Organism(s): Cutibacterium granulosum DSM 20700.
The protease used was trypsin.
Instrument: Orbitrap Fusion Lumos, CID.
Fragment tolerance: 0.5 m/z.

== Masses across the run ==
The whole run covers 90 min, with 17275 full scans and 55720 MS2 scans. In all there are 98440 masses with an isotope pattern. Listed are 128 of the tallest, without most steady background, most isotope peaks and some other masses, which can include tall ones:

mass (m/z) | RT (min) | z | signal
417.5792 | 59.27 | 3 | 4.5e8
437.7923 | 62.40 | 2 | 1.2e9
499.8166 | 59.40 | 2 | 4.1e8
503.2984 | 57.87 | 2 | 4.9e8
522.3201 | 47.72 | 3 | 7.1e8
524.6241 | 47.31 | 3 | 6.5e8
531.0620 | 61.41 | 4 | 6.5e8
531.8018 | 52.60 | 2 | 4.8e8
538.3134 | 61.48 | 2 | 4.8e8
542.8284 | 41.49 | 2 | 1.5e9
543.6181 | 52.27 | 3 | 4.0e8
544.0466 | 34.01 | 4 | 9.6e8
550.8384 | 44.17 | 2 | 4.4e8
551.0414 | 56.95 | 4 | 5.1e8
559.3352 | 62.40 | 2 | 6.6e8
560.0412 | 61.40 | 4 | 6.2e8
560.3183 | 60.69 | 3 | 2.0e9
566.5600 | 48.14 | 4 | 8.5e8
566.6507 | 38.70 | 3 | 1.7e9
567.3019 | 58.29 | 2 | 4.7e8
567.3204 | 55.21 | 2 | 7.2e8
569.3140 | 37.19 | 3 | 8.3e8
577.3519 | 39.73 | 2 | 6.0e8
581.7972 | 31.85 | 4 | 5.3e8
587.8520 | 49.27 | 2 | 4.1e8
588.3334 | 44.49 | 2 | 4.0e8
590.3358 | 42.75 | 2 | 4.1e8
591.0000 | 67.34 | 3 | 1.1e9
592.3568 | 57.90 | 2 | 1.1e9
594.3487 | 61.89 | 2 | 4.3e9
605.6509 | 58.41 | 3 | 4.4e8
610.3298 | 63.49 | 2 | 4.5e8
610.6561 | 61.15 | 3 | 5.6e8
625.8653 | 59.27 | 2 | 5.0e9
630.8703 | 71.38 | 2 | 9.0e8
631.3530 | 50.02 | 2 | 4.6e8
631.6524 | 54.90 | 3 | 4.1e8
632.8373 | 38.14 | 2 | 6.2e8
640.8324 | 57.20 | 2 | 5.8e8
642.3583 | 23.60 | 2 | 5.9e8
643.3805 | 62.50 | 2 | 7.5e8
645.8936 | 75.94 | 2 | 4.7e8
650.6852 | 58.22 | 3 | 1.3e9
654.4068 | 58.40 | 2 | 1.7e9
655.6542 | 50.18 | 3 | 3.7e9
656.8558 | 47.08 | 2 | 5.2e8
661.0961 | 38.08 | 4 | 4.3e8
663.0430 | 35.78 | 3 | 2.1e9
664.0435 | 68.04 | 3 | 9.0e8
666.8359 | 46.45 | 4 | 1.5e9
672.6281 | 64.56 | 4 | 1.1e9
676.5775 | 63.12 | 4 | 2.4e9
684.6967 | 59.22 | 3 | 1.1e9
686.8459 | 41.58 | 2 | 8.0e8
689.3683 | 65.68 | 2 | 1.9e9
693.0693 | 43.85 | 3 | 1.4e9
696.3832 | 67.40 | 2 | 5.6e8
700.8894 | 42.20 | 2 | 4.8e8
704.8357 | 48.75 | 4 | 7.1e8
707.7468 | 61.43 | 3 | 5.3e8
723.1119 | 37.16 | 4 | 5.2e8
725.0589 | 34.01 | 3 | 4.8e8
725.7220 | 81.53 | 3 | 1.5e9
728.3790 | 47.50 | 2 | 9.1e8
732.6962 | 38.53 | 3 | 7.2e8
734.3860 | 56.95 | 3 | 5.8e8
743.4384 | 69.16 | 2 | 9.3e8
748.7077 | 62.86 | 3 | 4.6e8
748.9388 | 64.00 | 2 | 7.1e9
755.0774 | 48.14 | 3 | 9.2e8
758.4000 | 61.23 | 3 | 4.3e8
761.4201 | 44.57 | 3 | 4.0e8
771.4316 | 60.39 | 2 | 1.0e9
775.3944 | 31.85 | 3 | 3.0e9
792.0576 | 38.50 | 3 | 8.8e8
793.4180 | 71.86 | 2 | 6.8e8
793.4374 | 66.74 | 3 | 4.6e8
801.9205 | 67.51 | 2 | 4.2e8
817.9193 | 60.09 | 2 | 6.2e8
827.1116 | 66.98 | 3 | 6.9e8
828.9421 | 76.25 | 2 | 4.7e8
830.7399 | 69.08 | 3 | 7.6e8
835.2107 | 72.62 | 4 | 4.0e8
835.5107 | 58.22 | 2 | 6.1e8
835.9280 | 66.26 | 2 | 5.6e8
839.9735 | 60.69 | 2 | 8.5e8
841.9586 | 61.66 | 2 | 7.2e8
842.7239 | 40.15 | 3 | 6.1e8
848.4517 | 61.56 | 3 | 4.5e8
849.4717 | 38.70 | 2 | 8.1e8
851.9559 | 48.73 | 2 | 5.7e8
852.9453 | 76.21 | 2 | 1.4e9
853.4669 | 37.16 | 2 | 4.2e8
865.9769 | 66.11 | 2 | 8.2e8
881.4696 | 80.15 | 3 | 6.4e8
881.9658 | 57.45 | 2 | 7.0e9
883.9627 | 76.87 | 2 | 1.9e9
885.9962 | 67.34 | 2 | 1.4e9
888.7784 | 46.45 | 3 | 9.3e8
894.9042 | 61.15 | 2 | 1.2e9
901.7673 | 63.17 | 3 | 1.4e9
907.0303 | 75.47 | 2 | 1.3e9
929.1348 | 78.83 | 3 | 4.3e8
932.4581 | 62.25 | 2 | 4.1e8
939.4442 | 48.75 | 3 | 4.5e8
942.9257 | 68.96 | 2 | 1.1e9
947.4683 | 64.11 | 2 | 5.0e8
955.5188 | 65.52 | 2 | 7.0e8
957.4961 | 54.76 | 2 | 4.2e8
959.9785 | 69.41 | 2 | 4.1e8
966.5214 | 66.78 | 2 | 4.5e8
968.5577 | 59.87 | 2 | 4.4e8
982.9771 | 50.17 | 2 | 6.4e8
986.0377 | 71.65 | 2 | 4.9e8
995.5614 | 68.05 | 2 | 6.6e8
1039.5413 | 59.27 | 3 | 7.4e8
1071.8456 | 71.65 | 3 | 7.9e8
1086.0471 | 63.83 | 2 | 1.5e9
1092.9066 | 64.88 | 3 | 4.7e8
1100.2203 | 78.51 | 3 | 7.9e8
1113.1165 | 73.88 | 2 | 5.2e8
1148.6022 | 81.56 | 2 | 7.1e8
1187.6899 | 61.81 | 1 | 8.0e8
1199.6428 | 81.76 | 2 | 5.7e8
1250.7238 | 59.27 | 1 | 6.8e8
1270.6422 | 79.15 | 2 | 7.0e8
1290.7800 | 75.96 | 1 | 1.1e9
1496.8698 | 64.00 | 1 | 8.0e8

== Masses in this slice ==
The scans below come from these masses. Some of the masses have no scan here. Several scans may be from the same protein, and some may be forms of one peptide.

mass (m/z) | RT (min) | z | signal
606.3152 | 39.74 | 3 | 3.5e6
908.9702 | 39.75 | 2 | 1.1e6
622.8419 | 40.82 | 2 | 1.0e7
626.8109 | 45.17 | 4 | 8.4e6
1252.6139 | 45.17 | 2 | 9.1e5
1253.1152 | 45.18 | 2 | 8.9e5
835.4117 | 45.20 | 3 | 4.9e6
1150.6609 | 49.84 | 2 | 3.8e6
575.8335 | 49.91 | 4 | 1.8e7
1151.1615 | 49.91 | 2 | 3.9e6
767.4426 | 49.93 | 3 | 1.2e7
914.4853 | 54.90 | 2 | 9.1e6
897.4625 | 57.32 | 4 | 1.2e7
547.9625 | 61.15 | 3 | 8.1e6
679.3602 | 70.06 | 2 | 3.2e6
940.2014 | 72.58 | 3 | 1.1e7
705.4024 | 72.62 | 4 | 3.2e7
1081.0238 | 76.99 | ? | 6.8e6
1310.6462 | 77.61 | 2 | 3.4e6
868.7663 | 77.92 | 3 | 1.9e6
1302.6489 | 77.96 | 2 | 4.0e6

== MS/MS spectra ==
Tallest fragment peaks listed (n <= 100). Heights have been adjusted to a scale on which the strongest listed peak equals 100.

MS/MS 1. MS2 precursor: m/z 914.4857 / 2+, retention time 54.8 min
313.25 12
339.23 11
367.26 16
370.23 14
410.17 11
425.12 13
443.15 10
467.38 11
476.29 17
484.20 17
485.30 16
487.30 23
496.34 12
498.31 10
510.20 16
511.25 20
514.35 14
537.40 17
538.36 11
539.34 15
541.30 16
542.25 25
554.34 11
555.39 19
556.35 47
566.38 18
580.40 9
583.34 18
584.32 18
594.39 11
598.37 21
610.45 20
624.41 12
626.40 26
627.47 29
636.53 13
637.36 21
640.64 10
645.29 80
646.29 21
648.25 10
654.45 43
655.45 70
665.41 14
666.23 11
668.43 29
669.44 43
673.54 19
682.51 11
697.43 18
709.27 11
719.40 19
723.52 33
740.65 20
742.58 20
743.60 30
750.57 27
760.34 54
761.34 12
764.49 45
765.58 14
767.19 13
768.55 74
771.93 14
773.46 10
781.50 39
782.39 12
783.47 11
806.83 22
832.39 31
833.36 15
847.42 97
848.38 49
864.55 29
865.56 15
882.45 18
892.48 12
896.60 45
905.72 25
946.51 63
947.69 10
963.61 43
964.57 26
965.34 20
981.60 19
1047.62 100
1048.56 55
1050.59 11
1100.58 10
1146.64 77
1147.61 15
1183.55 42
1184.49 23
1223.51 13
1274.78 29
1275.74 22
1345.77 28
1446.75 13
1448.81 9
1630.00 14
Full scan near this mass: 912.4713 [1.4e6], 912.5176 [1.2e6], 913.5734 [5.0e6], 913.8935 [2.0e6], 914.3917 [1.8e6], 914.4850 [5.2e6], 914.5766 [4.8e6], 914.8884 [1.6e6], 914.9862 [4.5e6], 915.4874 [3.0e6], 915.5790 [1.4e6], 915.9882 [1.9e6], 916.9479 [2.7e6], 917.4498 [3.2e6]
Top hit: VVGNLAQVTVSDPQSWK, near certain
Annotation:
mz,ion
645.29,y5
760.34,y6
847.42,y7
946.51,y8
1047.62,y9
1146.64,y10
1274.78,y11
1345.77,y12
673.54,y12^2
1630.00,y15
370.23,b4
554.34,b6
682.51,b7
781.50,b8
882.45,b9
981.60,b10
1183.55,b12
537.40,b6-17
665.41,b7-17
764.49,b8-17
864.55,b9-18
963.61,b10-18
1050.59,b11-18
654.45,a7
905.72,precursor-18^2
646.29,y5+i
761.34,y6+i
765.58,b8-17+i
782.39,b8+i
848.38,y7+i
947.69,y8+i
1048.56,y9+i
1147.61,y10+i
1184.49,b12+i
1275.74,y11+i

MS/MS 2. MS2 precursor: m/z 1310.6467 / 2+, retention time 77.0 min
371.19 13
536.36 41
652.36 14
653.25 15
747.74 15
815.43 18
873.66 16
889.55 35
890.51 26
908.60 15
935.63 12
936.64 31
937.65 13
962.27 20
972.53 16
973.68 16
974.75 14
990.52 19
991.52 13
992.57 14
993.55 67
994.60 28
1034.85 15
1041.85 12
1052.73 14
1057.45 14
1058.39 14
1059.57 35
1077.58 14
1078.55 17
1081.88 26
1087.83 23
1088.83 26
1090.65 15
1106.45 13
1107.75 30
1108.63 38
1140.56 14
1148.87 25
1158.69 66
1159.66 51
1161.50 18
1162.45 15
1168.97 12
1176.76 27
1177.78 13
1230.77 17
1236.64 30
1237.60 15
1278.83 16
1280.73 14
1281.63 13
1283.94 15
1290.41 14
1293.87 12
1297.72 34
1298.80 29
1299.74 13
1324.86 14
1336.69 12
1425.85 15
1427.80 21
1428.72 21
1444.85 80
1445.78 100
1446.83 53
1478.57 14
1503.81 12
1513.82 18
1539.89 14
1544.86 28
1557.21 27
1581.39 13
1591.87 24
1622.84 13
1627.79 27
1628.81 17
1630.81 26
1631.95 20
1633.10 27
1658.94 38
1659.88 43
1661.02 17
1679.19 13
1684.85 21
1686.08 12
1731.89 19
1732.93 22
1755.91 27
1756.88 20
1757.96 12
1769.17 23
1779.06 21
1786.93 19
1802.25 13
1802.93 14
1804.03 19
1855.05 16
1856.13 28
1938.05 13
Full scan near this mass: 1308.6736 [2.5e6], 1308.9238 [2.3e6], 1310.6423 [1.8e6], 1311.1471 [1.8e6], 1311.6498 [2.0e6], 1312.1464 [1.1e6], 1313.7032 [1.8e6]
Top hit: AIDGFDFPVPLLVENTAGGENAM[Oxidation]AR, very likely
Annotation:
mz,ion
993.55,y10
1236.64,y12
1658.94,y16
1757.96,y17
1855.05,y18
1059.57,b10
1513.82,b14
1627.79,b15
1544.86,y15-17
994.60,y10+i
1237.60,y12+i
1628.81,b15+i
1659.88,y16+i

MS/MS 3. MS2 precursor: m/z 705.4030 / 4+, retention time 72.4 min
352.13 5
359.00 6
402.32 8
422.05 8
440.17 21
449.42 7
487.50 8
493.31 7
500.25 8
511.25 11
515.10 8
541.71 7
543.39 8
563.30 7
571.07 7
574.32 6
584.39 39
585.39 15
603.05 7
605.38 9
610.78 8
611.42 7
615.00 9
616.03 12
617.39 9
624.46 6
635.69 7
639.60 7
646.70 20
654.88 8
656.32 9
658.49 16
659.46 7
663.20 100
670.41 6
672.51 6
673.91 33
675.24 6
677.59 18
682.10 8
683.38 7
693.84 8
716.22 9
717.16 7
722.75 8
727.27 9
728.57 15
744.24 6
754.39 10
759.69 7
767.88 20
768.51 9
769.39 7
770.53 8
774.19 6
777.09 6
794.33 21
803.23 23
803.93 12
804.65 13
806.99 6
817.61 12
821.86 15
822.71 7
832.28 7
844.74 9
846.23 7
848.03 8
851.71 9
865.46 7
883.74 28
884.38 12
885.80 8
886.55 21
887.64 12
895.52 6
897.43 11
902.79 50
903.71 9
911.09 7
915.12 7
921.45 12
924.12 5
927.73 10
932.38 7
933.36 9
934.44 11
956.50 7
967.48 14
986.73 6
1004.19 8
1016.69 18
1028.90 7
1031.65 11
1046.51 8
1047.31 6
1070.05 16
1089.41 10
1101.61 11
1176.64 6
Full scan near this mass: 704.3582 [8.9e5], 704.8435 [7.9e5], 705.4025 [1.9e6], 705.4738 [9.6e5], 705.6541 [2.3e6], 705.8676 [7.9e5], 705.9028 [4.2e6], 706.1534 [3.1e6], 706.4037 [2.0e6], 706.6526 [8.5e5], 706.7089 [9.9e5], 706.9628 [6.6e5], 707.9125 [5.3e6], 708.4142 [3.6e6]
Top hit: IGPGDAYLVSQIAELAHRPTLIALATK, near certain
Annotation:
mz,ion
1016.69,y19^2
902.79,y26^3
440.17,b5
511.25,b6
673.91,b7
422.05,b5-18
616.03,y17^3 or y6

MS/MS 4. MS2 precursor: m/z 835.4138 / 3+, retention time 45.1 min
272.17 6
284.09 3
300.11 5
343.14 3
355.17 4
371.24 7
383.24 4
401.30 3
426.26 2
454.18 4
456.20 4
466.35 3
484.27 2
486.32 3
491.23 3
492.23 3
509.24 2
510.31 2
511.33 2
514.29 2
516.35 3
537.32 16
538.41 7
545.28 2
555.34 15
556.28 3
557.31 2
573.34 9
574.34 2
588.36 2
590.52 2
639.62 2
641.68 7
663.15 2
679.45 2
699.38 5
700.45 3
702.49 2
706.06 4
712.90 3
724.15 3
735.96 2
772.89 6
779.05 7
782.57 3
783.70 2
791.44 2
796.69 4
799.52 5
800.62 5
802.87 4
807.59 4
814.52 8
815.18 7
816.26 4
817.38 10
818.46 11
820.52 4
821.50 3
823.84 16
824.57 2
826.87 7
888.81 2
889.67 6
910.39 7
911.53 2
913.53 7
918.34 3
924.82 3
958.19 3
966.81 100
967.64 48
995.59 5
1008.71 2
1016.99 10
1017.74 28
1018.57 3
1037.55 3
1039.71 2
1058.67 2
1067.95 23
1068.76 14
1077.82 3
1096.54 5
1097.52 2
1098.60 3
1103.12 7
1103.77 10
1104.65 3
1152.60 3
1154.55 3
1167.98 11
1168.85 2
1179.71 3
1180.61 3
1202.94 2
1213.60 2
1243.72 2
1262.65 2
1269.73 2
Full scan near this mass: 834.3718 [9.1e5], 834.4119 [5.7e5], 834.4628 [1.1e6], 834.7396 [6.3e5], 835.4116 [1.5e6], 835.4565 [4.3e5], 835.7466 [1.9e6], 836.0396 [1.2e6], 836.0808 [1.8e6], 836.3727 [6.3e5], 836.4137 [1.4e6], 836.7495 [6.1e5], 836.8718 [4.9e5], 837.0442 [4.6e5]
Top hit: VAEATTPGFHSGFMC[Carbamidomethyl]LVGRPNAGK, near certain
Annotation:
mz,ion
486.32,y5
966.81,y18^2
1016.99,y19^2
1067.95,y20^2
1167.98,y22^2
300.11,b3
573.34,b6
1098.60,b11
555.34,b6-18
272.17,a3
556.28,b6-18+i
574.34,b6+i

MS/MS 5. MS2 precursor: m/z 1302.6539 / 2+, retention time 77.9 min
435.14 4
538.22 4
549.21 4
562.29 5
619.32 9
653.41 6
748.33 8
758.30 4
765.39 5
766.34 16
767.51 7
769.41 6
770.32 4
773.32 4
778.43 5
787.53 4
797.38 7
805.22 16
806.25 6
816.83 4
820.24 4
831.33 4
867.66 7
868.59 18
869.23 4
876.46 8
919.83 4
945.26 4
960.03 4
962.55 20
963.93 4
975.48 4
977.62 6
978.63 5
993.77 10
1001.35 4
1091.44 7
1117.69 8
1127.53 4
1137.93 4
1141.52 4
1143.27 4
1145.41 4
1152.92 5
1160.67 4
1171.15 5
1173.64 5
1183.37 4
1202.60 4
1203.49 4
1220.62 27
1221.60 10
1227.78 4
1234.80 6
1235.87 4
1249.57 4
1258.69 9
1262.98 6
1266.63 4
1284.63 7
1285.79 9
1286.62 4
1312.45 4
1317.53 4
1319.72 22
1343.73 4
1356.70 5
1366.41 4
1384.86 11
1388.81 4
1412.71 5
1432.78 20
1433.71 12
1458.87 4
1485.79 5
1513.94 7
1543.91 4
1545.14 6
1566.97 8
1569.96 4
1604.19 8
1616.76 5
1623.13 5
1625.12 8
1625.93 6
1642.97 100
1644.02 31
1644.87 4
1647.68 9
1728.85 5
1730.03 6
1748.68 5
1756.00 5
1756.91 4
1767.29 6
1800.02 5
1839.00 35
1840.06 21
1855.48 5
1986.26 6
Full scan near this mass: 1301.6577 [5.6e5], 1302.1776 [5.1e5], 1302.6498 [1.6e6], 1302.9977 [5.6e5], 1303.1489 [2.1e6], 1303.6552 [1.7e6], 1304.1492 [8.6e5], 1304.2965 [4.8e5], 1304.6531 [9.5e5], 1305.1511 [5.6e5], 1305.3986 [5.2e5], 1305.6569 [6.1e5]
Against scan 2, the neutral mass is about 15.99 Da lighter. The peaks in common include that scan's b14. Shifted by that mass: that scan's y10 to 977.62, y12 to 1220.62, y16 to 1642.97, y18 to 1839.00.
Top hit: AIDGFDFPVPLLVENTAGGENAMAR, very likely
Annotation:
mz,ion
562.29,y5
876.46,y9
977.62,y10
1091.44,y11
1220.62,y12
1319.72,y13
1432.78,y14
1642.97,y16
1839.00,y18
993.77,y19^2
619.32,b6
766.34,b7
962.55,b9
1285.79,b12
1384.86,b13
1513.94,b14
1800.02,b17
787.53,y8-18
1202.60,y12-18
748.33,y7 or b7-18
767.51,b7+i
1221.60,y12+i
1286.62,b12+i
1433.71,y14+i
1644.02,y16+i
1840.06,y18+i

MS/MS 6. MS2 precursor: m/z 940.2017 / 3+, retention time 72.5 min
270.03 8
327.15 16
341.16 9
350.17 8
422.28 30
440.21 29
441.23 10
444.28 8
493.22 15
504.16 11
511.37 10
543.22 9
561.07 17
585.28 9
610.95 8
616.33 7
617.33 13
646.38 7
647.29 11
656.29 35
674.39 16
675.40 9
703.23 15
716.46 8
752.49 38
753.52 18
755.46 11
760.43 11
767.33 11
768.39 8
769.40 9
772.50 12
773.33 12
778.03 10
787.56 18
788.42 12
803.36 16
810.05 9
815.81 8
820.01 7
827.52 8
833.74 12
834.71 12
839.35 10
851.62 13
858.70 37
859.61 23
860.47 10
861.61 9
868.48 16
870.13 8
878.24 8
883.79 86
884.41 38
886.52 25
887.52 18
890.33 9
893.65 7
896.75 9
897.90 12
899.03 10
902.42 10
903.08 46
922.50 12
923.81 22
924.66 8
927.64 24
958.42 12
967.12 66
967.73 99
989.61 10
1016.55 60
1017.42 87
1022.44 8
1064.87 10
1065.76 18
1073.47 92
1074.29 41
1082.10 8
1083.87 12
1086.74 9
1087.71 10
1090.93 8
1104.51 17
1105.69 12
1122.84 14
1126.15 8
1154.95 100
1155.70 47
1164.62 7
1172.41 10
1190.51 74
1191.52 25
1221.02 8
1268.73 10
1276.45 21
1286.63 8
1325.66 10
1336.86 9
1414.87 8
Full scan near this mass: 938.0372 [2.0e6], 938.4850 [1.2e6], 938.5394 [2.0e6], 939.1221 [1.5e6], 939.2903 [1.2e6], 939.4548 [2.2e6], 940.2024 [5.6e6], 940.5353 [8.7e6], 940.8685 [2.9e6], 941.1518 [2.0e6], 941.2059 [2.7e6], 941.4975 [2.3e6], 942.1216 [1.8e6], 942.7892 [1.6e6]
Same neutral mass as scan 3, at another charge and at about the same time. Shared peaks include scan 3's b5, b6, b7 and y19^2.
Top hit: IGPGDAYLVSQIAELAHRPTLIALATK, near certain
Annotation:
mz,ion
927.64,y9
1083.87,y10
1221.02,y11
610.95,y11^2
703.23,y13^2
803.36,y15^2
923.81,y17^2
967.12,y18^2
1016.55,y19^2
1073.47,y20^2
1154.95,y21^2
1190.51,y22^2
1276.45,y24^2
883.79,y25^3
440.21,b5
511.37,b6
674.39,b7
787.56,b8
886.52,b9
1414.87,b14
1286.63,b25^2
1336.86,b26^2
1065.76,y10-18
422.28,b5-18
493.22,b6-18
656.29,b7-18
769.40,b8-18
868.48,b17^2 or b9-18
441.23,b5+i
675.40,b7+i
887.52,b9+i

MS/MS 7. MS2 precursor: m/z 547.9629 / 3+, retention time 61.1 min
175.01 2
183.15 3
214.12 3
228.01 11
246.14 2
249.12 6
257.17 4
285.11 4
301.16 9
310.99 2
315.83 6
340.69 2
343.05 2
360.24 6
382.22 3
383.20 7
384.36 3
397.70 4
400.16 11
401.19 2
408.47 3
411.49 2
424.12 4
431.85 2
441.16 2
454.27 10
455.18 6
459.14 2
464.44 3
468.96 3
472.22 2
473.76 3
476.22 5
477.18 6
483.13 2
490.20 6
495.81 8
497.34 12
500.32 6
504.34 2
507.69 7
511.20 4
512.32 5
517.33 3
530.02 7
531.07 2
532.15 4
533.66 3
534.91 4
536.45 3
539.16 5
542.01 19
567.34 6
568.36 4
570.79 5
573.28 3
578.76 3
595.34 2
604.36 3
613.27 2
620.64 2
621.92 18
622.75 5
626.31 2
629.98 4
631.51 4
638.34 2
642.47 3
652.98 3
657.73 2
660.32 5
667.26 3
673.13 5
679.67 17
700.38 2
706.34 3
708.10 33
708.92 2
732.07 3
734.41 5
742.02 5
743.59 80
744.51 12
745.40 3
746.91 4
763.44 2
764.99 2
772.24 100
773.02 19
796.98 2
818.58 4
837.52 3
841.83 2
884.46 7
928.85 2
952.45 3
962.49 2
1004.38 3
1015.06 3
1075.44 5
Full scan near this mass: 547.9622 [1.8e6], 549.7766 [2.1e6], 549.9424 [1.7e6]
Top hit: unknown

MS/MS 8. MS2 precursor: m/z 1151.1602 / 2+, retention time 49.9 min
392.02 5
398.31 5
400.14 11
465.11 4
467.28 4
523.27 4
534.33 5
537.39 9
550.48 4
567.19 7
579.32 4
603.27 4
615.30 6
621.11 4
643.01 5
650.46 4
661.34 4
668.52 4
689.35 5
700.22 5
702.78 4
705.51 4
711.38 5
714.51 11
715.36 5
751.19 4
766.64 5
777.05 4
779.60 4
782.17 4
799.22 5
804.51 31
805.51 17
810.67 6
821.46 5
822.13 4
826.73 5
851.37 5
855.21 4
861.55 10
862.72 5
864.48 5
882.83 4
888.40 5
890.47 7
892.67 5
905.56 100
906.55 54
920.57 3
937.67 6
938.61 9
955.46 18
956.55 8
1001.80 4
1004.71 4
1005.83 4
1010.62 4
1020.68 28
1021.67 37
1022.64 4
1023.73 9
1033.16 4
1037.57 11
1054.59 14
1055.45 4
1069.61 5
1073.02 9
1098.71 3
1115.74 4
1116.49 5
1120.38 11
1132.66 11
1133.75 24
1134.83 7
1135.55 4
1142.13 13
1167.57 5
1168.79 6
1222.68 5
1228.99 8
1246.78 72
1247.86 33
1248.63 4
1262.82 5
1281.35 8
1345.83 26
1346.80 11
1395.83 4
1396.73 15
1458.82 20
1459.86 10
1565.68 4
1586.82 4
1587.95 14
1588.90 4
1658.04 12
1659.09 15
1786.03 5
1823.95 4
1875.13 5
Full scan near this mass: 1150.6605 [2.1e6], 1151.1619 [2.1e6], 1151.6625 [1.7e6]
Top hit: GVVSTAQAQLVLIDTPGLHKPR as its M+1 isotope, near certain
Annotation:
mz,ion
400.14,y3
537.39,y4
650.46,y5
804.51,y7
905.56,y8
1020.68,y9
1133.75,y10
1246.78,y11
1345.83,y12
1458.82,y13
1658.04,y15
1786.03,y16
1073.02,y20^2
714.51,b8
955.46,b10
1054.59,b11
1167.57,b12
1395.83,b14
1115.74,y10-18
937.67,b10-18
938.61,b10-17
1037.57,b11-17
1262.82,b13-18
715.36,b8+i
805.51,y7+i
906.55,y8+i
956.55,b10+i
1055.45,b11+i
1134.83,y10+i
1247.86,y11+i
1346.80,y12+i
1459.86,y13+i

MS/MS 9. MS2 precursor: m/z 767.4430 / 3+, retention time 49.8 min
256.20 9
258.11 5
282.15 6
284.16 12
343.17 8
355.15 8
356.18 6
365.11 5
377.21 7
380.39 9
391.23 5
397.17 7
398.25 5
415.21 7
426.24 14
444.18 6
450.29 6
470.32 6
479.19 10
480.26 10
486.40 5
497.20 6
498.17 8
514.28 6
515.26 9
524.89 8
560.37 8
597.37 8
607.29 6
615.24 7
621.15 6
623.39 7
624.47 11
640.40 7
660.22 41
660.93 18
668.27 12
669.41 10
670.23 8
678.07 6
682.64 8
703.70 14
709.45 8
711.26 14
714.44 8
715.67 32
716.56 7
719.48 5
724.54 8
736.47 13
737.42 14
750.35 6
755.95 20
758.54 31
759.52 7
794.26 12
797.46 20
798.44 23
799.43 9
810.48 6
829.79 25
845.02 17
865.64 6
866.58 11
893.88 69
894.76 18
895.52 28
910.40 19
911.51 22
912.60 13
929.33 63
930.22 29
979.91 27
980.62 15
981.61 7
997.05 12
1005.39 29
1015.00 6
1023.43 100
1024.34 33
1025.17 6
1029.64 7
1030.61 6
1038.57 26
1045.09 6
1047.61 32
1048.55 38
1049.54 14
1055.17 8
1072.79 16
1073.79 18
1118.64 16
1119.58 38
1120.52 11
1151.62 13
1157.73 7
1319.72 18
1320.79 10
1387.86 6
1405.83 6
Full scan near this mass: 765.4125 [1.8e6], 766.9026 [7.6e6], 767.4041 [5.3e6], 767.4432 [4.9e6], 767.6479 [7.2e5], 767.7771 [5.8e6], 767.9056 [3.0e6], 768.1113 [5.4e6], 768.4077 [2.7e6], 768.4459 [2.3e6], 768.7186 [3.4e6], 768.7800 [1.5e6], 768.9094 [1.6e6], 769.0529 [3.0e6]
Top hit: GVVSTAQAQLVLIDTPGLHKPR, very likely
Annotation:
mz,ion
794.26,y14^2
829.79,y15^2
893.88,y16^2
929.33,y17^2
979.91,y18^2
1023.43,y19^2
682.64,y19^3
1072.79,y20^2
715.67,y20^3
256.20,b3
343.17,b4
444.18,b5
515.26,b6
714.44,b8
797.46,b16^2
426.24,b5-18
497.20,b6-18

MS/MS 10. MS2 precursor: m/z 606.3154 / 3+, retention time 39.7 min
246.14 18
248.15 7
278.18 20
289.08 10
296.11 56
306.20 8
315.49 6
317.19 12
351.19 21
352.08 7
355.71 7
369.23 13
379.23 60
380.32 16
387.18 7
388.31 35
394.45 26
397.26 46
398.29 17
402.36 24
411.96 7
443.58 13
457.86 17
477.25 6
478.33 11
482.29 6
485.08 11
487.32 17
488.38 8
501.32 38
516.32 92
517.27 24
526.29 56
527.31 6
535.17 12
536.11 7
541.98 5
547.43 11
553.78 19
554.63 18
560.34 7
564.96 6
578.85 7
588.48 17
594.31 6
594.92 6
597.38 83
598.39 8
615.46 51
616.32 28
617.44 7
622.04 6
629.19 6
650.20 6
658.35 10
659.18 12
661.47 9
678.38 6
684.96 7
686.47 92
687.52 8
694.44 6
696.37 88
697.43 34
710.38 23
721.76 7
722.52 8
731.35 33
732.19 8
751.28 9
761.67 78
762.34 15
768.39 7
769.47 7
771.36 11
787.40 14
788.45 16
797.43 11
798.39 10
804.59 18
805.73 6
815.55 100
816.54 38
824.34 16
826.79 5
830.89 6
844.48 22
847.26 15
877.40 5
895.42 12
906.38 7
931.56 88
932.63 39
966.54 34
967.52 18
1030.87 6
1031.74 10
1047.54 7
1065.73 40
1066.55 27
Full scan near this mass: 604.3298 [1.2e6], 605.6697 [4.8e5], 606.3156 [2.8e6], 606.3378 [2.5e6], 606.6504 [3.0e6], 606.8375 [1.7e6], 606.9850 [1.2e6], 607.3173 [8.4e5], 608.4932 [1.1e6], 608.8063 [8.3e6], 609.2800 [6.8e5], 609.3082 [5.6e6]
Top hit: SAHPIGSHVSLDDVLGGR, near certain
Annotation:
mz,ion
289.08,y3
402.36,y4
501.32,y5
616.32,y6
731.35,y7
844.48,y8
931.56,y9
761.67,y15^2
296.11,b3
787.40,b8
394.45,b8^2
487.32,b10^2
769.47,b8-18
478.33,b10-18^2 or a5
617.44,y6+i
732.19,y7+i
932.63,y9+i

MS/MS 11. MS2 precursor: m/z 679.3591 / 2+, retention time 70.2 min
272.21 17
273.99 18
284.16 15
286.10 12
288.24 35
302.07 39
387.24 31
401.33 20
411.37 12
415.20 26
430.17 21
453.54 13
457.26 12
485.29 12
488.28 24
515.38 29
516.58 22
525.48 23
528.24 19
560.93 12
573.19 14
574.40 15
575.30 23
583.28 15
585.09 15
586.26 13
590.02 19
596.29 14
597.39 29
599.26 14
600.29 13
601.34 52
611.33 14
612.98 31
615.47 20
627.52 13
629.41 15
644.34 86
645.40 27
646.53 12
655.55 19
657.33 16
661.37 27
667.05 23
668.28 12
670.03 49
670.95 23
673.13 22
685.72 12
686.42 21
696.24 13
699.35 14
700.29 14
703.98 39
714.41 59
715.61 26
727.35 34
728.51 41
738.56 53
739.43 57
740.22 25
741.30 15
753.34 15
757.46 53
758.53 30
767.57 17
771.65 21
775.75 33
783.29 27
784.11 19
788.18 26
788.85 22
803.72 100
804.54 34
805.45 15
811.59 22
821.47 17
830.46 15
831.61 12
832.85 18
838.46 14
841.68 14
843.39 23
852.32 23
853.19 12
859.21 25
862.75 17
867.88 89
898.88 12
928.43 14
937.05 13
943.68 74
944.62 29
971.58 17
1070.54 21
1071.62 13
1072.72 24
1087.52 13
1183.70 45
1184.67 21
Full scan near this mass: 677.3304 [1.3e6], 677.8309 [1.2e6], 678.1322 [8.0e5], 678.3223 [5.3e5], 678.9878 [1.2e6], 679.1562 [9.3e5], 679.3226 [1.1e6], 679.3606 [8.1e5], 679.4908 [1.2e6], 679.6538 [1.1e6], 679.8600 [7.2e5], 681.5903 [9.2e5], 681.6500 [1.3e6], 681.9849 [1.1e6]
Top hit: ADVEWIEQVLR, near certain
Annotation:
mz,ion
288.24,y2
387.24,y3
515.38,y4
644.34,y5
757.46,y6
943.68,y7
1072.72,y8
286.10,b3
415.20,b4
601.34,b5
714.41,b6
843.39,b7
971.58,b8
1070.54,b9
1183.70,b10
583.28,b5-18
645.40,y5+i
758.53,y6+i
944.62,y7+i
1071.62,b9+i
1184.67,b10+i

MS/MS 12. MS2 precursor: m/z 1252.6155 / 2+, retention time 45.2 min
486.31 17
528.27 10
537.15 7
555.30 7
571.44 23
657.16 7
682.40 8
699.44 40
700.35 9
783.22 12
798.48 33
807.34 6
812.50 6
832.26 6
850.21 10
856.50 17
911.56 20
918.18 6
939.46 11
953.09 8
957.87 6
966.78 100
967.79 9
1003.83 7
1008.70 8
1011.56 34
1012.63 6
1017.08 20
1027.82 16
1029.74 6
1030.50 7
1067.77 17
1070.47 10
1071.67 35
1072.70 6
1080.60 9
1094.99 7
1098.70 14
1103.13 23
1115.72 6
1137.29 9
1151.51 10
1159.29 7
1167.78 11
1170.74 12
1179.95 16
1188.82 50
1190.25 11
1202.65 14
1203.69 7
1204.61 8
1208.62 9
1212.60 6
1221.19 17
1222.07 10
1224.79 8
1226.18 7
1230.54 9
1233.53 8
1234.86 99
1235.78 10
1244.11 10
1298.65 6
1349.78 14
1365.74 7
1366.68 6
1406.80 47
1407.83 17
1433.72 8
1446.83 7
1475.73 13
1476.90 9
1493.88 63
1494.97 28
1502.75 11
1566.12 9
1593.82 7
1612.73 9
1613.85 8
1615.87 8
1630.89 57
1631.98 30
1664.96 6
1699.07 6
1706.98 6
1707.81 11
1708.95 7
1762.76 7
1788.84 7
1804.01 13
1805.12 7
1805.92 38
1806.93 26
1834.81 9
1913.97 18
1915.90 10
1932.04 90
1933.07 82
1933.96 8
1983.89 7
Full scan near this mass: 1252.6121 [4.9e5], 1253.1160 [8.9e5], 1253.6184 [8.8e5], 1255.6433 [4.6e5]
The same neutral mass as scan 4, in a different charge state and at about the same time. The peaks in common include that scan's b11, y5, y18^2, y19^2, y20^2 and y22^2.
Top hit: VAEATTPGFHSGFMC[Carbamidomethyl]LVGRPNAGK, near certain
Annotation:
mz,ion
486.31,y5
699.44,y7
798.48,y8
911.56,y9
1071.67,y10
1202.65,y11
1349.78,y12
1406.80,y13
1493.88,y14
1630.89,y15
918.18,y17^2
1932.04,y18
966.78,y18^2
1017.08,y19^2
1067.77,y20^2
1103.13,y21^2
1167.78,y22^2
1011.56,b10
1098.70,b11
1433.72,b14
1593.82,b15
1706.98,b16
1805.92,b17
1115.72,b21^2
682.40,y7-17
1475.73,y14-18
1913.97,y18-18
555.30,b6-18
856.50,b9-18
1080.60,b11-18
1788.84,b17-17
700.35,y7+i
1012.63,b10+i
1072.70,y10+i
1203.69,y11+i
1407.83,y13+i
1476.90,y14-18+i
1494.97,y14+i
1631.98,y15+i
1806.93,b17+i
1933.07,y18+i

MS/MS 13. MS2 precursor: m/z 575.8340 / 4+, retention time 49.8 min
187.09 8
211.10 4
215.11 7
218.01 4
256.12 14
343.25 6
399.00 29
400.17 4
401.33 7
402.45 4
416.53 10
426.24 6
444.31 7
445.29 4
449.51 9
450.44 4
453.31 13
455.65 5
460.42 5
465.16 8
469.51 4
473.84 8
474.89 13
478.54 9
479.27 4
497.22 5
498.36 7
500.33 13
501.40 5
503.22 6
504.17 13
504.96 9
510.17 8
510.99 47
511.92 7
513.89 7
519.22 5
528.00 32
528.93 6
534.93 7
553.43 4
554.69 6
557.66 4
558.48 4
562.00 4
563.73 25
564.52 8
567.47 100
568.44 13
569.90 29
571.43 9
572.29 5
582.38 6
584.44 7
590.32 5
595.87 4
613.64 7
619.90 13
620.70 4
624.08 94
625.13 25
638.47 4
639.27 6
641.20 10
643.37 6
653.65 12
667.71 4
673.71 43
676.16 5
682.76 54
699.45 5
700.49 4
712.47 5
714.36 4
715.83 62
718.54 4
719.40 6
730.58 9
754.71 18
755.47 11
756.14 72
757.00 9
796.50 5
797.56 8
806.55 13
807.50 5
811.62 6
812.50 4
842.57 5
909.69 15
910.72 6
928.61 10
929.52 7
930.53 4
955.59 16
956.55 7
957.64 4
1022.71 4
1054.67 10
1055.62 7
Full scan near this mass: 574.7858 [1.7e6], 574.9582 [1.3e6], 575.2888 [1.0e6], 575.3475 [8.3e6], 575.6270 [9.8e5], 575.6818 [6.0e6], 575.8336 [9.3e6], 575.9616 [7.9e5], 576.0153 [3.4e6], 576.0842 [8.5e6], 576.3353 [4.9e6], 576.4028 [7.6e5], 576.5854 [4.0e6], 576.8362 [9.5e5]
Same neutral mass as scan 9, at another charge and at about the same time. Shared peaks include that scan's b3, b4, b5, b8, b16^2, y19^3 and y20^3.
Top hit: GVVSTAQAQLVLIDTPGLHKPR, near certain
Annotation:
mz,ion
453.31,y8^2
510.99,y9^2
567.47,y10^2
624.08,y11^2
416.53,y11^3
673.71,y12^2
449.51,y12^3
619.90,y17^3
653.65,y18^3
682.76,y19^3
715.83,y20^3
256.12,b3
343.25,b4
444.31,b5
643.37,b7
714.36,b8
842.57,b9
955.59,b10
1054.67,b11
528.00,b11^2
641.20,b13^2
797.56,b16^2
426.24,b5-18
571.43,precursor-18^4
956.55,b10+i
1055.62,b11+i

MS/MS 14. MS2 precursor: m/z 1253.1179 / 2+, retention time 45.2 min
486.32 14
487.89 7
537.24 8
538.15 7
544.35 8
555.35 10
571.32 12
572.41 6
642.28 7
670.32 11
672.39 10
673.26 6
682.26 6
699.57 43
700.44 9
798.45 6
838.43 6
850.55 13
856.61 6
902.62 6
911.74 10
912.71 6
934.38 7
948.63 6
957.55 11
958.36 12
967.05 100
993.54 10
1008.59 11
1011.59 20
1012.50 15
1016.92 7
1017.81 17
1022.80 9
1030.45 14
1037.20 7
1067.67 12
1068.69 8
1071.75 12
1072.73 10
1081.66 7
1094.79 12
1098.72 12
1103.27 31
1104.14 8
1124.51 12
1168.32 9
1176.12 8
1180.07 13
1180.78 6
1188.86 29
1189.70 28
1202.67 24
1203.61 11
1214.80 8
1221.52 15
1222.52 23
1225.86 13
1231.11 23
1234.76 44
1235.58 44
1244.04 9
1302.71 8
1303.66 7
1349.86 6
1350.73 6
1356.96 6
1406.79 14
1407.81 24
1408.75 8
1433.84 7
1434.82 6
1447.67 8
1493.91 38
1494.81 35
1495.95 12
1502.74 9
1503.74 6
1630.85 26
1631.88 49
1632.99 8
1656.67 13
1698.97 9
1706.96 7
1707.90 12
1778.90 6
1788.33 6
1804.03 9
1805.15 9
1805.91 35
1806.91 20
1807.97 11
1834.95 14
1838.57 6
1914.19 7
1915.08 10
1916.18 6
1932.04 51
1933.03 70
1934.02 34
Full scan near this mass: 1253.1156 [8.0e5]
Top hit: VAEATTPGFHSGFMC[Carbamidomethyl]LVGRPNAGK as its M+1 isotope, near certain
Annotation:
mz,ion
486.32,y5
699.57,y7
798.45,y8
911.74,y9
1071.75,y10
1202.67,y11
1349.86,y12
1406.79,y13
1493.91,y14
1630.85,y15
1834.95,y17
1932.04,y18
1067.67,y20^2
1103.27,y21^2
670.32,b7
1011.59,b10
1098.72,b11
1302.71,b13
1433.84,b14
1706.96,b16
1805.91,b17
555.35,b6-18
856.61,b9-18
993.54,b10-18
700.44,y7+i
912.71,y9+i
1012.50,b10+i
1072.73,y10+i
1203.61,y11+i
1303.66,b13+i
1350.73,y12+i
1434.82,b14+i
1494.81,y14+i
1806.91,b17+i
1933.03,y18+i

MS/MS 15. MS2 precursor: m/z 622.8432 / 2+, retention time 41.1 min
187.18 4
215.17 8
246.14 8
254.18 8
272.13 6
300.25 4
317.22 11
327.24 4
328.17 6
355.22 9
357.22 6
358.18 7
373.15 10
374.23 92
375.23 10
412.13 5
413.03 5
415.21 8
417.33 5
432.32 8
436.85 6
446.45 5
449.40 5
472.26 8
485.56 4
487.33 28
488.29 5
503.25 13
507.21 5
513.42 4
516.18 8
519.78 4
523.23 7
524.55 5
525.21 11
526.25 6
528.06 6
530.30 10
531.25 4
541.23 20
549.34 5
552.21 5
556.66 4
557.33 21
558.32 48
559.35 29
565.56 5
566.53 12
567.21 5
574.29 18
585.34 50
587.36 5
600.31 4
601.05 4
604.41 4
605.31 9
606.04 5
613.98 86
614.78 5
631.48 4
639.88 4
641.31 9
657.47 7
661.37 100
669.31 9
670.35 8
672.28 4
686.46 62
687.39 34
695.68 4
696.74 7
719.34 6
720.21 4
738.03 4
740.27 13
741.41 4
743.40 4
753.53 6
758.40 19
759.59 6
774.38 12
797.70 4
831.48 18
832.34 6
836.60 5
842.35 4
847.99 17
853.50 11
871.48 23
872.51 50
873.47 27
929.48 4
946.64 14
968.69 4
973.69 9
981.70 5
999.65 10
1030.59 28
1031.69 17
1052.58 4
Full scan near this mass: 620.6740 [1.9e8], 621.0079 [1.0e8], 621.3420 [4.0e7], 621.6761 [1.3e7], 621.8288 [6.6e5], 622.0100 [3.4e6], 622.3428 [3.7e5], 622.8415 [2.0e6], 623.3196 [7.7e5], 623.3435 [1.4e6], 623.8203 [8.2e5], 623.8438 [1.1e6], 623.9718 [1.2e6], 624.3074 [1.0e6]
Top hit: LTGTWQAIGAAR, near certain
Annotation:
mz,ion
246.14,y2
317.22,y3
374.23,y4
487.33,y5
558.32,y6
686.46,y7
872.51,y8
973.69,y9
1030.59,y10
566.53,y11^2
215.17,b2
272.13,b3
373.15,b4
559.35,b5
758.40,b7
871.48,b8
999.65,b10
300.25,y3-17
357.22,y4-17
254.18,b3-18
355.22,b4-18
541.23,b5-18
853.50,b8-18
1052.58,b11-18
187.18,a2
669.31,b6-18 or y7-17
613.98,precursor-18^2
375.23,y4+i
488.29,y5+i
759.59,b7+i
873.47,y8+i
1031.69,y10+i

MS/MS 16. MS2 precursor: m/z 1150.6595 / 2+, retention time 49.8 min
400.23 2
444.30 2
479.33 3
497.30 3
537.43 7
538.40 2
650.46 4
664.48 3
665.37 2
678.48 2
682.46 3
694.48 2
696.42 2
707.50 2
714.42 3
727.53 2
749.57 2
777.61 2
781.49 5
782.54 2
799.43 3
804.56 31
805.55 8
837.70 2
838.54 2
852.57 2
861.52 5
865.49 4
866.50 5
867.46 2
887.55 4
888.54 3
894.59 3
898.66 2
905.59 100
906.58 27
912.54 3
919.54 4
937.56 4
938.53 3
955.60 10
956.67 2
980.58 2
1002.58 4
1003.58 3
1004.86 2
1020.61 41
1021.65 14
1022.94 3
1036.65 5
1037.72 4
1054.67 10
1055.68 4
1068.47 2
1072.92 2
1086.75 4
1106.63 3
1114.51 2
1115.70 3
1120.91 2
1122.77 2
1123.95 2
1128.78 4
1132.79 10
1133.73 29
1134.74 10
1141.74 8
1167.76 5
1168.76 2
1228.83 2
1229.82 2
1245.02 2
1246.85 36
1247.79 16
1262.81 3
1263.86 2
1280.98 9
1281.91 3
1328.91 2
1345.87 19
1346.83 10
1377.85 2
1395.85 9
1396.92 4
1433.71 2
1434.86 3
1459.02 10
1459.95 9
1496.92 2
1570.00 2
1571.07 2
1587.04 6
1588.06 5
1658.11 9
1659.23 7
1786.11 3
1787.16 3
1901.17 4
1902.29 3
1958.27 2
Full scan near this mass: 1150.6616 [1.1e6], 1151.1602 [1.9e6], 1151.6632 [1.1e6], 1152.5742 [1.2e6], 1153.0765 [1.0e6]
Same neutral mass as scan 13, in a different charge state and at about the same time. Recurring here: scan 13's b5, b8, b10 and b11.
Top hit: GVVSTAQAQLVLIDTPGLHKPR, near certain
Annotation:
mz,ion
537.43,y4
650.46,y5
707.50,y6
804.56,y7
905.59,y8
1020.61,y9
1133.73,y10
1246.85,y11
1345.87,y12
1459.02,y13
1587.04,y14
1658.11,y15
1786.11,y16
444.30,b5
714.42,b8
955.60,b10
1054.67,b11
1167.76,b12
1280.98,b13
1395.85,b14
1496.92,b15
1901.17,b19
887.55,y8-18
1002.58,y9-18
1115.70,y10-18
1228.83,y11-18
1328.91,y12-17
1570.00,y14-17
497.30,b6-18
696.42,b8-18
937.56,b10-18
1036.65,b11-18
1262.81,b13-18
1377.85,b14-18
1141.74,precursor-18^2
538.40,y4+i
805.55,y7+i
906.58,y8+i
956.67,b10+i
1021.65,y9+i
1055.68,b11+i
1134.74,y10+i
1168.76,b12+i
1247.79,y11+i
1281.91,b13+i
1346.83,y12+i
1396.92,b14+i
1459.95,y13+i
1571.07,y14-17+i
1588.06,y14+i
1659.23,y15+i
1787.16,y16+i
1902.29,b19+i

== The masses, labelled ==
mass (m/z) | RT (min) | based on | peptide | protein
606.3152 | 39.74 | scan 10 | SAHPIGSHVSLDDVLGGR | Endonuclease IV (A0A9X5LT97)
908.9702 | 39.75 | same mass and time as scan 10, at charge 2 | SAHPIGSHVSLDDVLGGR | Endonuclease IV (A0A9X5LT97)
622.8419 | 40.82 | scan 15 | LTGTWQAIGAAR | Endonuclease IV (A0A9X5LT97)
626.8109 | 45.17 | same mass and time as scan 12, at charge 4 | VAEATTPGFHSGFMC[Carbamidomethyl]LVGRPNAGK | era
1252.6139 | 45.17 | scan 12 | VAEATTPGFHSGFMC[Carbamidomethyl]LVGRPNAGK | era
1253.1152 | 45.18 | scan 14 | VAEATTPGFHSGFMC[Carbamidomethyl]LVGRPNAGK as its M+1 isotope | era
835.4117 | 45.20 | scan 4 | VAEATTPGFHSGFMC[Carbamidomethyl]LVGRPNAGK | era
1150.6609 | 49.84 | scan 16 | GVVSTAQAQLVLIDTPGLHKPR | era
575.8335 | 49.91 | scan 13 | GVVSTAQAQLVLIDTPGLHKPR | era
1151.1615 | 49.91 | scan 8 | GVVSTAQAQLVLIDTPGLHKPR as its M+1 isotope | era
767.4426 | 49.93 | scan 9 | GVVSTAQAQLVLIDTPGLHKPR | era
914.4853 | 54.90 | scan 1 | VVGNLAQVTVSDPQSWK | Endonuclease IV (A0A9X5LT97)
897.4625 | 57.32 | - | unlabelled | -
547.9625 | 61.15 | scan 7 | unlabelled | -
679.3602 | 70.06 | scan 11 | ADVEWIEQVLR | Endonuclease IV (A0A9X5LT97)
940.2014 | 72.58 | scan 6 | IGPGDAYLVSQIAELAHRPTLIALATK | era
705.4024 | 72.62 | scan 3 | IGPGDAYLVSQIAELAHRPTLIALATK | era
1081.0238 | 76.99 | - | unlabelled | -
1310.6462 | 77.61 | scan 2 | AIDGFDFPVPLLVENTAGGENAM[Oxidation]AR | Endonuclease IV (A0A9X5LT97)
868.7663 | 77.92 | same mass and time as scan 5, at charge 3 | AIDGFDFPVPLLVENTAGGENAMAR | Endonuclease IV (A0A9X5LT97)
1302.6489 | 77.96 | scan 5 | AIDGFDFPVPLLVENTAGGENAMAR | Endonuclease IV (A0A9X5LT97)

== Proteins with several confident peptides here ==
- Scans 1, 2, 5, 10, 11 and 15: 5 peptides of Endonuclease IV (L860_07120, A0A9X5LT97). These scans cover residues 2-36, 123-147, 152-163 and 254-264 of its 266 residues.
- Scans 3, 4, 6, 8, 9, 12, 13, 14 and 16: 3 peptides of GTPase Era (era, U1GP68). These scans cover residues 30-53, 81-102 and 133-159 of its 340 residues.